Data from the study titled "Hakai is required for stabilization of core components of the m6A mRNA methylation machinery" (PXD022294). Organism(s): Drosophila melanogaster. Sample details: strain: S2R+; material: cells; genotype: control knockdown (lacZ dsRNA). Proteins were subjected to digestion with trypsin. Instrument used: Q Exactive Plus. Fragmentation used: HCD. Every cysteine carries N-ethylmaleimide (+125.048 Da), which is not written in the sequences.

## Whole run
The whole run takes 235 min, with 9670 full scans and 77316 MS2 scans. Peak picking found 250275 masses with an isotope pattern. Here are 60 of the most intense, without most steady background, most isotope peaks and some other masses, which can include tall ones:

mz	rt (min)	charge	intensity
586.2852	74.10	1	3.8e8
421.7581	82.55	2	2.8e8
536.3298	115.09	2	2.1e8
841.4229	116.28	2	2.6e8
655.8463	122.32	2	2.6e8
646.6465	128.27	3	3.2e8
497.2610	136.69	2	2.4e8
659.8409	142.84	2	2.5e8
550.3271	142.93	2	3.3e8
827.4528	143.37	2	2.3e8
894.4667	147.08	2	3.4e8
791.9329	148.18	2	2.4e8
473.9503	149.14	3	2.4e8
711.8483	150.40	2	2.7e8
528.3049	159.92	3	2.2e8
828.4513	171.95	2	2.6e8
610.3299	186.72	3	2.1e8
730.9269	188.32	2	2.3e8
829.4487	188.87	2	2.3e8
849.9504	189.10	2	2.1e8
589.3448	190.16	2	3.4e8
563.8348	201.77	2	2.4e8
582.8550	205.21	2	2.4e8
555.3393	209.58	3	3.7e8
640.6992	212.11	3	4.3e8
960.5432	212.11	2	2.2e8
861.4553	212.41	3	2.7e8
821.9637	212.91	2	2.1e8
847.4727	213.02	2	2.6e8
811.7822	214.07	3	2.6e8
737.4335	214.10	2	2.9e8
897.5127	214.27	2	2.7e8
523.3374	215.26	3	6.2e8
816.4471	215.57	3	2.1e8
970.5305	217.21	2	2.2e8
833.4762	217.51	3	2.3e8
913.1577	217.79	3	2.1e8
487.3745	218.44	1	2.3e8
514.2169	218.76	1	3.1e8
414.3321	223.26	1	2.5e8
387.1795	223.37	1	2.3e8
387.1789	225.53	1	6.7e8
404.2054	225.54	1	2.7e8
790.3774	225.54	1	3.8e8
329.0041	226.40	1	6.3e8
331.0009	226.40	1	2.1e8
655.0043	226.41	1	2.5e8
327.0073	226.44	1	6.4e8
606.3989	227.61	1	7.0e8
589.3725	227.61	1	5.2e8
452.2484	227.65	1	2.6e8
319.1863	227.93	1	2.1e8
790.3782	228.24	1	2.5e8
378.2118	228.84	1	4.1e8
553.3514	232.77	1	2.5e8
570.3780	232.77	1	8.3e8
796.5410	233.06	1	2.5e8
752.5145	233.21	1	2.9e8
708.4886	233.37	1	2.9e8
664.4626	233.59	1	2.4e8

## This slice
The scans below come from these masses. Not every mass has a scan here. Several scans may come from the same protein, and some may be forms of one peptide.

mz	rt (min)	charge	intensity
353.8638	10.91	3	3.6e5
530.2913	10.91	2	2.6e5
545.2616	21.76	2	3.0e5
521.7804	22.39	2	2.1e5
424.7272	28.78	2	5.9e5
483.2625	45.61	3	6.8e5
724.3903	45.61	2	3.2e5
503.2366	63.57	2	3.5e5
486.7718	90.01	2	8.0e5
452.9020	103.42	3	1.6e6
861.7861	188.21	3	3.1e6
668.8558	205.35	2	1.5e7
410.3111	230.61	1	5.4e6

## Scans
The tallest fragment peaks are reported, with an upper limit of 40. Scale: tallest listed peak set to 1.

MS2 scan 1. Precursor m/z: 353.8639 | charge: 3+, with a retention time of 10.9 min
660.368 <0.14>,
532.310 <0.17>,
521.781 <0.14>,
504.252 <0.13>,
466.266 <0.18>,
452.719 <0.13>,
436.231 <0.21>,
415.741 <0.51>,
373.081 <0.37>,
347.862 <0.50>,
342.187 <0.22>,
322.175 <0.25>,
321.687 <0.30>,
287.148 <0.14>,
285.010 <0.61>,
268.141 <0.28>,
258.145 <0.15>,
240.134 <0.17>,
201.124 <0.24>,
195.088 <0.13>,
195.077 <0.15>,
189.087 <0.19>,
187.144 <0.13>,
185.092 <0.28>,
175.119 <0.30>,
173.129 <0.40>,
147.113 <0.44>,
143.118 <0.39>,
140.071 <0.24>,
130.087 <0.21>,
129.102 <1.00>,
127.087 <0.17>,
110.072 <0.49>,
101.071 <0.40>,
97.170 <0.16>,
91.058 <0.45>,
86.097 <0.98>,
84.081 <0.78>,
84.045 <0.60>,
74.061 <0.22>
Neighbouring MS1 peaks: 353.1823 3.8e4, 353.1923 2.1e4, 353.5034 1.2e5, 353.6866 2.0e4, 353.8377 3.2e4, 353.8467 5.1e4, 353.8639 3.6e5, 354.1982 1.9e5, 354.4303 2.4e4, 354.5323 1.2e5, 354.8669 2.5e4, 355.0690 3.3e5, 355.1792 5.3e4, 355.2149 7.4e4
What each peak is: 74.061 = y1^2; 84.045 = immonium E-H2O; 84.081 = immonium K-NH3; 86.097 = immonium L/I; 101.071 = a1; 129.102 = y1-H2O; 130.087 = y1-NH3; 147.113 = y1; 258.145 = y2-H2O; 322.175 = y5-NH3^2; 347.862 = precursor-H2O^3; 415.741 = y7^2; 466.266 = y8^2; 532.310 = y4; 660.368 = y5
ID: QTGIQKQEK
Confidence: secure
Source protein: Paired amphipathic helix protein Sin3a (Sin3A, A0A0B4K765)

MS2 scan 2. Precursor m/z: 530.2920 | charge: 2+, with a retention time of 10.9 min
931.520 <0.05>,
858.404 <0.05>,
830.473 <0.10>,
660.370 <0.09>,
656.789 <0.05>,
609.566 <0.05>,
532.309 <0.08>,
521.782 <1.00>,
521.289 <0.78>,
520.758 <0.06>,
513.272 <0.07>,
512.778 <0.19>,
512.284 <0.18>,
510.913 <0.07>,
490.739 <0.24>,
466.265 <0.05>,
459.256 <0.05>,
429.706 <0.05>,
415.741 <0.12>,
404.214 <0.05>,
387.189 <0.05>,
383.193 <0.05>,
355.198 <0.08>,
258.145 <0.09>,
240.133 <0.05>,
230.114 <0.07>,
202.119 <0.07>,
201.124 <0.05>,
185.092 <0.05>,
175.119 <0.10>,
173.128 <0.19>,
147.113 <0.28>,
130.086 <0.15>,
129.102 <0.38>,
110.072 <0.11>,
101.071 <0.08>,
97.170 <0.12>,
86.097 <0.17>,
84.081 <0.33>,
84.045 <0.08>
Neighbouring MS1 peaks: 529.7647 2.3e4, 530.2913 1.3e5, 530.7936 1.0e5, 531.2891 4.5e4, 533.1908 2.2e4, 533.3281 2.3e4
The same neutral mass as scan 1, in a different charge state and at about the same time. Shared peaks include scan 1's y1, y4, y5, y7^2 and y8^2.
What each peak is: 84.045 = immonium E-H2O; 84.081 = immonium K-NH3; 86.097 = immonium L/I; 101.071 = a1; 129.102 = y1-H2O; 130.086 = y1-NH3; 147.113 = y1; 202.119 = a2; 230.114 = b2; 258.145 = y2-H2O; 383.193 = b4-NH3; 387.189 = y3-NH3; 404.214 = y3; 415.741 = y7^2; 466.265 = y8^2; 521.289 = precursor-H2O^2; 521.782 = precursor-NH3^2; 532.309 = y4; 660.370 = y5; 830.473 = y7; 931.520 = y8
ID: QTGIQKQEK
Confidence: secure
Source protein: Paired amphipathic helix protein Sin3a (Sin3A, A0A0B4K765)

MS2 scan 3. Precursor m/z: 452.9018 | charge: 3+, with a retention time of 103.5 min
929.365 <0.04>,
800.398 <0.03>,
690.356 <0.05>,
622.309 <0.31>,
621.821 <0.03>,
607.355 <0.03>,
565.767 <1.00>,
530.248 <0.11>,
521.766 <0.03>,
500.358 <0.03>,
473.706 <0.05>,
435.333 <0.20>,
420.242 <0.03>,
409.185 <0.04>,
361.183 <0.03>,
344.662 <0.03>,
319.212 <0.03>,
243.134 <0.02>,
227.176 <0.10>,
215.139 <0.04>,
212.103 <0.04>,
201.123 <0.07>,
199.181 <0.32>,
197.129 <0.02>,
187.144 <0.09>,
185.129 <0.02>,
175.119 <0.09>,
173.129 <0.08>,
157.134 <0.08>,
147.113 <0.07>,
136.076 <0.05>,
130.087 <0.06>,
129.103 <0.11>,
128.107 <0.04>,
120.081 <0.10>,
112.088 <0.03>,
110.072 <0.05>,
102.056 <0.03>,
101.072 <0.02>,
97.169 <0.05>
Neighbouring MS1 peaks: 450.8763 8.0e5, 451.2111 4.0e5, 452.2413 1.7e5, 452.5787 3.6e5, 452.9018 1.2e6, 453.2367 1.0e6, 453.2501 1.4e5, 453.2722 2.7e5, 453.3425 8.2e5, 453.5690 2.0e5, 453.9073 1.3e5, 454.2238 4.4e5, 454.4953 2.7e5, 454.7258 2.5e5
What each peak is: 102.056 = immonium E; 112.088 = immonium R-NH3; 157.134 = internal LA-CO; 175.119 = y1; 185.129 = internal LA; 199.181 = a2; 215.139 = internal IE-CO; 227.176 = b2; 243.134 = internal IE; 344.662 = y4^2; 409.185 = y5^2; 473.706 = y6^2; 530.248 = y7^2; 565.767 = y8^2; 622.309 = y9^2
ID: LLAIEEERCR
Confidence: secure
Source protein: Paired amphipathic helix protein Sin3a (Sin3A, A0A0B4K765)

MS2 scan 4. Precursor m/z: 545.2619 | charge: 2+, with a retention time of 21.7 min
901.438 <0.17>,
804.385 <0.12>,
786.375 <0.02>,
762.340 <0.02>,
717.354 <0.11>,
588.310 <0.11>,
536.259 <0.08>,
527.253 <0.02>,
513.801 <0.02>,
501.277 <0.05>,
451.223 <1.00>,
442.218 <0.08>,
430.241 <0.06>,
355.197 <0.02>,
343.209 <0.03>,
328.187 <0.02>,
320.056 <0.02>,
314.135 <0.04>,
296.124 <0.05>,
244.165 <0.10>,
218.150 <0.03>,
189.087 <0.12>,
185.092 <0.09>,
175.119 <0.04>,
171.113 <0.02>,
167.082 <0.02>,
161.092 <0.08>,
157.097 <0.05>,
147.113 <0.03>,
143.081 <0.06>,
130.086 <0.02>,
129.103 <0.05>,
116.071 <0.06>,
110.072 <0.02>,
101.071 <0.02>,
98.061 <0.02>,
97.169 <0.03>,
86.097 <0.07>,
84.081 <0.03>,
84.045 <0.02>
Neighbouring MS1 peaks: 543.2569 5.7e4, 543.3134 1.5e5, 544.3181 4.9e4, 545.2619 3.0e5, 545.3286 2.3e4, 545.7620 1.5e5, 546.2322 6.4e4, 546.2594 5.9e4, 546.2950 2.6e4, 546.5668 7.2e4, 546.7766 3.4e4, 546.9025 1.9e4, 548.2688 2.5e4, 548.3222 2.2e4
What each peak is: 84.045 = immonium E-H2O; 157.097 = internal PS-CO; 161.092 = a2; 167.082 = internal PS-H2O; 175.119 = y1; 185.092 = internal PS; 189.087 = b2; 296.124 = internal PSE-H2O; 314.135 = internal PSE; 343.209 = y3; 430.241 = y4; 442.218 = y9-H2O^2; 451.223 = y9^2; 501.277 = y5; 536.259 = precursor-H2O^2; 588.310 = y6; 717.354 = y7; 786.375 = y8-H2O; 804.385 = y8; 901.438 = y9
ID: STPSESASPAR
Confidence: secure
Source protein: Paired amphipathic helix protein Sin3a (Sin3A, A0A0B4K765)

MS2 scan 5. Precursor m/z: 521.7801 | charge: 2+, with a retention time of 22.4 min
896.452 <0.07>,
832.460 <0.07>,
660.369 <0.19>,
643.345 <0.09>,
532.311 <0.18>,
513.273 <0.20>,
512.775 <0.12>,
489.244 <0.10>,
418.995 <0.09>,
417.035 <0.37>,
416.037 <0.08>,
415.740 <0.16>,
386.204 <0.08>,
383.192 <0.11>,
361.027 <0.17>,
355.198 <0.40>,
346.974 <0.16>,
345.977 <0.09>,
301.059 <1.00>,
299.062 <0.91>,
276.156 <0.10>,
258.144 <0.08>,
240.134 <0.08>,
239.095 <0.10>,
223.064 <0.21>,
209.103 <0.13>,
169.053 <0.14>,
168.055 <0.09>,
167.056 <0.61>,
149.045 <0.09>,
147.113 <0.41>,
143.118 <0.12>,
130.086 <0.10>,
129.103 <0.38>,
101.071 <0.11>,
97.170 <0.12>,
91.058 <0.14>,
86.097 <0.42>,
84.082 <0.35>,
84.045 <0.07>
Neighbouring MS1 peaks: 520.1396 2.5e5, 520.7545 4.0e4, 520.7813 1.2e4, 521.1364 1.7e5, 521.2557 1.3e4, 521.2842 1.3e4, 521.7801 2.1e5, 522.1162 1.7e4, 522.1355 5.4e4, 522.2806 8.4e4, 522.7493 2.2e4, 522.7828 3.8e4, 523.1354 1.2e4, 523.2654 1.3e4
Compared with scan 2, the neutral mass is about 17.02 Da lighter. The peaks in common include scan 2's y1, y4, y5 and y7^2.
What each peak is: 84.045 = a1; 84.082 = immonium K-NH3; 86.097 = immonium L/I; 101.071 = immonium Q; 129.103 = y1-H2O; 130.086 = y1-NH3; 147.113 = y1; 258.144 = y2-H2O; 276.156 = y2; 355.198 = a4; 383.192 = b4; 386.204 = y3-H2O; 415.740 = y7^2; 512.775 = precursor-H2O^2; 513.273 = precursor-NH3^2; 532.311 = y4; 643.345 = y5-NH3; 660.369 = y5; 896.452 = b8
ID: (pyro)-QTGIQKQEK
Confidence: secure
Source protein: Paired amphipathic helix protein Sin3a (Sin3A, A0A0B4K765)

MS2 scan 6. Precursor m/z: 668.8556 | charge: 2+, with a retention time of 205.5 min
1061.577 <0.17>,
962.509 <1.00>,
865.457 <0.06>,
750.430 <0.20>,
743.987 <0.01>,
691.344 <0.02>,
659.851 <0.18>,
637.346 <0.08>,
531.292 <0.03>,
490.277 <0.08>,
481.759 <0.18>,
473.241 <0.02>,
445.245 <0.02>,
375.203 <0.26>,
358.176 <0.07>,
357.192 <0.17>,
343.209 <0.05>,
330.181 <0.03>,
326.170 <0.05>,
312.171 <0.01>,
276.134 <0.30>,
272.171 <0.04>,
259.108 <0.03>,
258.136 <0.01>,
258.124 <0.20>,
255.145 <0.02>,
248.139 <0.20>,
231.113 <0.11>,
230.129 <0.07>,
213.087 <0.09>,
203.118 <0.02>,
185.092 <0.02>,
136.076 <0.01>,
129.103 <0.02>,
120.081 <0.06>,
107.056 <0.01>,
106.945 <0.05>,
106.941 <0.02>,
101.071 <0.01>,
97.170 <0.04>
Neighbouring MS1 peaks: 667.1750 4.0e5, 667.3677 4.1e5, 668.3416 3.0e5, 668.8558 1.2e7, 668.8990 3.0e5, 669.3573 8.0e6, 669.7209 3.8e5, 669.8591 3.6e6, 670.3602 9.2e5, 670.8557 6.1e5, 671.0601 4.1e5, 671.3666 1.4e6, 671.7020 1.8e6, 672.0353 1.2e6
What each peak is: 101.071 = a1; 120.081 = immonium F; 185.092 = internal PD-CO; 213.087 = internal PD; 248.139 = a2; 255.145 = y2-NH3; 258.124 = b2-H2O; 259.108 = b2-NH3; 272.171 = y2; 276.134 = b2; 326.170 = internal PDL; 343.209 = y3; 357.192 = b3-H2O; 358.176 = b3-NH3; 375.203 = b3; 473.241 = y8-NH3^2; 481.759 = y8^2; 490.277 = y4; 531.292 = y9^2; 637.346 = y5; 659.851 = precursor-H2O^2; 691.344 = internal PDLFFA; 750.430 = y6; 865.457 = y7; 962.509 = y8; 1061.577 = y9
ID: QFVPDLFFAPR
Confidence: secure
Source protein: Paired amphipathic helix protein Sin3a (Sin3A, A0A0B4K765)

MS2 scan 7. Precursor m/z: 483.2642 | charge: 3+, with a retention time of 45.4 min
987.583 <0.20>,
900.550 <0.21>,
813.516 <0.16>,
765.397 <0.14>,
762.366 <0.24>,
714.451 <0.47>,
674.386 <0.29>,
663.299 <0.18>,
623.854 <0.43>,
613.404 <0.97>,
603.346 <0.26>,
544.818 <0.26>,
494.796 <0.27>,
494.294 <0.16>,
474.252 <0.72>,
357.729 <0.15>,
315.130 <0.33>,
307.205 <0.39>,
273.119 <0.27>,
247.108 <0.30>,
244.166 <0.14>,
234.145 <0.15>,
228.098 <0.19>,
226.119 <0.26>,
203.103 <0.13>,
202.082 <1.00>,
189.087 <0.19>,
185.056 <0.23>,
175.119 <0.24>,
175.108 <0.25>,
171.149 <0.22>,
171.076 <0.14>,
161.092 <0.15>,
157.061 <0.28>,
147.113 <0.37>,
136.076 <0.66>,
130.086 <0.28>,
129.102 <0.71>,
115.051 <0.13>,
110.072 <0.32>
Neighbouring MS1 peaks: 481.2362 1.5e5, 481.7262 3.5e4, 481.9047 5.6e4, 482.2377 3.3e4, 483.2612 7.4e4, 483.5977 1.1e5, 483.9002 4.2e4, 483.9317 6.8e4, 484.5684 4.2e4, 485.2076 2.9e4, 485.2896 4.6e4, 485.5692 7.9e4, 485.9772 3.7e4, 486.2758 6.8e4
What each peak is: 129.102 = y1-H2O; 130.086 = y1-NH3; 147.113 = y1; 161.092 = internal ST-CO; 171.076 = internal ST-H2O; 185.056 = b2-NH3; 189.087 = internal ST; 202.082 = b2; 226.119 = internal PAG; 273.119 = b3; 307.205 = y6^2; 357.729 = y7^2; 494.294 = y10^2; 544.818 = y11^2; 613.404 = y6; 623.854 = y13^2; 714.451 = y7; 813.516 = y8; 900.550 = y9; 987.583 = y10
ID: SNASTSSVTPAGIKK
Confidence: secure
Source protein: Paired amphipathic helix protein Sin3a (Sin3A, A0A0B4K765)

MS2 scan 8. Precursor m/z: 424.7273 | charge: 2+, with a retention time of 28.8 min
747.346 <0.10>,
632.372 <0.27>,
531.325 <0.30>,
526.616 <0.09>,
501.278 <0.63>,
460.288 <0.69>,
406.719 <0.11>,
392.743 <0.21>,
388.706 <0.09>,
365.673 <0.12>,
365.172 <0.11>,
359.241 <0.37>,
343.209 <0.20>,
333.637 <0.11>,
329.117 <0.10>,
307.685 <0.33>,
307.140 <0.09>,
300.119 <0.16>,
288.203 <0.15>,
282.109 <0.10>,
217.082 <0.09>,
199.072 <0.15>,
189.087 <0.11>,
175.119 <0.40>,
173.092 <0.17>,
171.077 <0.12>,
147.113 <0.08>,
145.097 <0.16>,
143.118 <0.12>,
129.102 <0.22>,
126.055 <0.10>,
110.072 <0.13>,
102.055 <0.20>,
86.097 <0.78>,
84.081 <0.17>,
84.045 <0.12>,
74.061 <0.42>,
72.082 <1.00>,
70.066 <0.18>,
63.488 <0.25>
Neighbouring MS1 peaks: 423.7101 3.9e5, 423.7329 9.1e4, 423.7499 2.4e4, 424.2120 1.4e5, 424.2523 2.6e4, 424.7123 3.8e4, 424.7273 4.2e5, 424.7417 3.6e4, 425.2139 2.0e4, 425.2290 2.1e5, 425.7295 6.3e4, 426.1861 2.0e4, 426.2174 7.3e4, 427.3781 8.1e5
What each peak is: 74.061 = immonium T; 84.045 = immonium E-H2O; 86.097 = immonium L/I; 102.055 = a1; 145.097 = internal TA-CO; 173.092 = internal TA; 175.119 = y1; 189.087 = a2; 199.072 = b2-H2O; 217.082 = b2; 288.203 = y2; 300.119 = b3-H2O; 307.685 = y6-H2O^2; 359.241 = y3; 460.288 = y4; 531.325 = y5; 632.372 = y6
ID: ESTATALR
Confidence: secure
Source protein: Paired amphipathic helix protein Sin3a (Sin3A, A0A0B4K765)

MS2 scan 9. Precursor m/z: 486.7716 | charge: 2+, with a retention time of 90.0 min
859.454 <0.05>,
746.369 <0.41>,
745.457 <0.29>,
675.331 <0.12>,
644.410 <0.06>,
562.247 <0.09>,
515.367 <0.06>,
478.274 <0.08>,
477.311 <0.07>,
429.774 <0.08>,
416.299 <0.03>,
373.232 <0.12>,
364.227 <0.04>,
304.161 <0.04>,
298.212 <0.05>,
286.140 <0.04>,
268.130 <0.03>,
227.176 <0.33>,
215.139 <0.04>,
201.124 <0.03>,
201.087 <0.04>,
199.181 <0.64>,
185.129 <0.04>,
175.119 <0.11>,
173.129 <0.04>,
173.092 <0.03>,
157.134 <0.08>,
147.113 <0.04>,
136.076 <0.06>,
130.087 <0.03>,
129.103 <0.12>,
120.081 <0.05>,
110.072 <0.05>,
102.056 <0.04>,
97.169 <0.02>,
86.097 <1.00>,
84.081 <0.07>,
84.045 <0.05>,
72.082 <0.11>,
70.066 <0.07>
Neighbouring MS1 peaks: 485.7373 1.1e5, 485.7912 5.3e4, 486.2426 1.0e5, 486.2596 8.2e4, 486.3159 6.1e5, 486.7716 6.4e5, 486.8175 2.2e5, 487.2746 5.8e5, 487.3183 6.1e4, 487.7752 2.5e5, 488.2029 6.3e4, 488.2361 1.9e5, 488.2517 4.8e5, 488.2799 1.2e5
What each peak is: 84.045 = immonium E-H2O; 86.097 = immonium L/I; 102.056 = immonium E; 157.134 = internal LA-CO; 175.119 = y1; 185.129 = internal LA; 199.181 = a2; 227.176 = b2; 298.212 = b3; 304.161 = y2; 562.247 = y4; 675.331 = y5; 746.369 = y6; 859.454 = y7
ID: LLAIEEER
Confidence: secure
Source protein: Paired amphipathic helix protein Sin3a (Sin3A, A0A0B4K765)
Apparently also in the isolation window: LLTEVLKR, charge 2, m/z 486.32; its peaks: 416.299 = y3; 515.367 = y4; 644.410 = y5; 745.457 = y6

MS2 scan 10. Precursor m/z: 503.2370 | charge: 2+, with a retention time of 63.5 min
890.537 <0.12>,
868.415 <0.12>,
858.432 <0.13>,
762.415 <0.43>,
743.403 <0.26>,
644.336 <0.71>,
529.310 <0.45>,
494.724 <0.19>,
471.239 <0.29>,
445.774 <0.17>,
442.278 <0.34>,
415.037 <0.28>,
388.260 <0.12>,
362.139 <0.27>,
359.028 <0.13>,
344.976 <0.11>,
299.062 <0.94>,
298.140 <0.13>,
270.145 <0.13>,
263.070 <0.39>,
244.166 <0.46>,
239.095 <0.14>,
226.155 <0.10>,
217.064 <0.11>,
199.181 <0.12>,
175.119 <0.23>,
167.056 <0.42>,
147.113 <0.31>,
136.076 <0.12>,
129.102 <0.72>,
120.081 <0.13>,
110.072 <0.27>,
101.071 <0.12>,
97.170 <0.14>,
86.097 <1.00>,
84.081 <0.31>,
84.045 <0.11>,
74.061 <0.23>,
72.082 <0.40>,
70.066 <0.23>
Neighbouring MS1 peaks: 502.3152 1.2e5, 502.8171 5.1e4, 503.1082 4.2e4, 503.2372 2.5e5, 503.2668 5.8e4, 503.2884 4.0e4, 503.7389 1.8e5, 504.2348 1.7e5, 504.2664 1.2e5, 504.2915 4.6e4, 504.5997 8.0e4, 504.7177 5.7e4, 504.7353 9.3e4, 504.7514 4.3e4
What each peak is: 70.066 = immonium P; 72.082 = immonium V; 86.097 = immonium L/I; 175.119 = y1; 263.070 = b2; 298.140 = b3-CH4SO; 362.139 = b3; 442.278 = y4; 471.239 = precursor-CH4SO^2; 494.724 = precursor-NH3^2; 529.310 = y5; 644.336 = y6; 743.403 = y7; 858.432 = y8
ID: M(ox)DVDSPLGR
Confidence: secure
Source protein: Paired amphipathic helix protein Sin3a (Sin3A, A0A0B4K765)

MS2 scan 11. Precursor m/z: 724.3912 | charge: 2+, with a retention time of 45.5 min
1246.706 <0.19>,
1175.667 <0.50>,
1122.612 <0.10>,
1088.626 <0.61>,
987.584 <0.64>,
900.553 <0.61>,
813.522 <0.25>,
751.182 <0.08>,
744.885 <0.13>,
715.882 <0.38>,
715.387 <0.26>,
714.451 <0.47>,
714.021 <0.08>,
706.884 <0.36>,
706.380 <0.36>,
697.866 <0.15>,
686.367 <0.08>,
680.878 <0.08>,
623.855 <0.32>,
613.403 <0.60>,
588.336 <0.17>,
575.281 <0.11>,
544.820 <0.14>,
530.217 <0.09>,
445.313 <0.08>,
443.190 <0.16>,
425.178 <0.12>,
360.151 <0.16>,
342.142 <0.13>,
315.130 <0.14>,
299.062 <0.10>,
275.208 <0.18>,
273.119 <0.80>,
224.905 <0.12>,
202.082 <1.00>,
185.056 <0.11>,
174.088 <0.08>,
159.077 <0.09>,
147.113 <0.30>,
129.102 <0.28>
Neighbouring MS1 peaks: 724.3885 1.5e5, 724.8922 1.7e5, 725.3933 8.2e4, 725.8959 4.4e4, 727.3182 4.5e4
Same neutral mass as scan 7, at another charge and at about the same time. Recurring here: that scan's y1, y6, y7, y8, y9, y10, y11^2 and y13^2.
What each peak is: 129.102 = y1-H2O; 147.113 = y1; 159.077 = internal AS; 174.088 = a2; 185.056 = b2-NH3; 202.082 = b2; 273.119 = b3; 275.208 = y2; 342.142 = b4-H2O; 360.151 = b4; 443.190 = b5-H2O; 445.313 = y4; 530.217 = b6-H2O; 544.820 = y11^2; 588.336 = y12^2; 613.403 = y6; 623.855 = y13^2; 680.878 = y14^2; 714.451 = y7; 715.387 = precursor-H2O^2; 715.882 = precursor-NH3^2; 813.522 = y8; 900.553 = y9; 987.584 = y10; 1088.626 = y11; 1175.667 = y12; 1246.706 = y13
ID: SNASTSSVTPAGIKK
Confidence: secure
Source protein: Paired amphipathic helix protein Sin3a (Sin3A, A0A0B4K765)

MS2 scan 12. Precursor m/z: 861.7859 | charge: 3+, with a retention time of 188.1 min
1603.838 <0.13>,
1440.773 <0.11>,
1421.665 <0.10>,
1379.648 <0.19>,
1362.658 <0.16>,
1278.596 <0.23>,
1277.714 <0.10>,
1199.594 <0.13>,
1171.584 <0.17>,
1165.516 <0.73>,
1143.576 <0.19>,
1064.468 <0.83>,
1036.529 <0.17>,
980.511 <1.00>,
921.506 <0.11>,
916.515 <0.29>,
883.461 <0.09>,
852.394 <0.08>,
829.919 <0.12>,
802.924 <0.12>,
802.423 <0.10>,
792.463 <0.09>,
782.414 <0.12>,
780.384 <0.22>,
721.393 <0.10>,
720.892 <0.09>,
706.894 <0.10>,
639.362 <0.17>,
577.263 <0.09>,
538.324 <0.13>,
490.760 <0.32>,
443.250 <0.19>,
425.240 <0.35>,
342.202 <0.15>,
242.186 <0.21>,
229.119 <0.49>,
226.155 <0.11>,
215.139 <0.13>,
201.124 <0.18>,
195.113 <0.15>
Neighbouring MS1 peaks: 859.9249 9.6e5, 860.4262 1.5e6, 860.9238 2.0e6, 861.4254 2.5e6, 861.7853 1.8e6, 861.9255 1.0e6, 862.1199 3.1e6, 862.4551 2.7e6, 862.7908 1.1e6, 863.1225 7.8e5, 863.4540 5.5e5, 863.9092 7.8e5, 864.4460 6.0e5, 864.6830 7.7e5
What each peak is: 242.186 = b2; 490.760 = y8^2; 639.362 = b11^2; 720.892 = b12^2; 721.393 = b12^2 M+1; 782.414 = y6; 802.423 = b13^2; 802.924 = b13^2 M+1; 883.461 = y7; 916.515 = y8-CH4SO; 980.511 = y8; 1143.576 = y9; 1171.584 = y19^2; 1277.714 = b11; 1421.665 = y11; 1440.773 = b12; 1603.838 = b13
ID: LKPKPEIQVEDYYPTFLDM(ox)LK
Confidence: probable
Source protein: Paired amphipathic helix protein Sin3a (Sin3A, A0A0B4K765)
Apparently also in the isolation window: VELTITPDFQWDEK, charge 2, m/z 860.92; its peaks: 229.119 = b2; 342.202 = b3; 443.250 = b4; 577.263 = y4; 852.394 = y6; 1064.468 = y8; 1165.516 = y9; 1278.596 = y10; 1379.648 = y11

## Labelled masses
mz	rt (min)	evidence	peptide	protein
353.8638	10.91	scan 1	QTGIQKQEK	Sin3A
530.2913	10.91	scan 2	QTGIQKQEK	Sin3A
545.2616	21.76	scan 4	STPSESASPAR	Sin3A
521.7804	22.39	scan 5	(pyro)-QTGIQKQEK	Sin3A
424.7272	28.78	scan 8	ESTATALR	Sin3A
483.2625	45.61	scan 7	SNASTSSVTPAGIKK	Sin3A
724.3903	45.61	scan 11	SNASTSSVTPAGIKK	Sin3A
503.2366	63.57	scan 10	M(ox)DVDSPLGR	Sin3A
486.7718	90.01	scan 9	LLAIEEER	Sin3A
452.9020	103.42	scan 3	LLAIEEERCR	Sin3A
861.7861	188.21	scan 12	LKPKPEIQVEDYYPTFLDM(ox)LK	Sin3A
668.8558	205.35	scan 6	QFVPDLFFAPR	Sin3A
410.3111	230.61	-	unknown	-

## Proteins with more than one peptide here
- Scans 1, 2, 3, 4, 5, 6, 7, 8, 9, 10, 11 and 12: 9 peptides of Paired amphipathic helix protein Sin3a (Sin3A, A0A0B4K765). These scans cover residues 1286-1294, 1303-1313, 1335-1343, 1353-1378, 1531-1540 and 1545-1573 of its 2066 residues.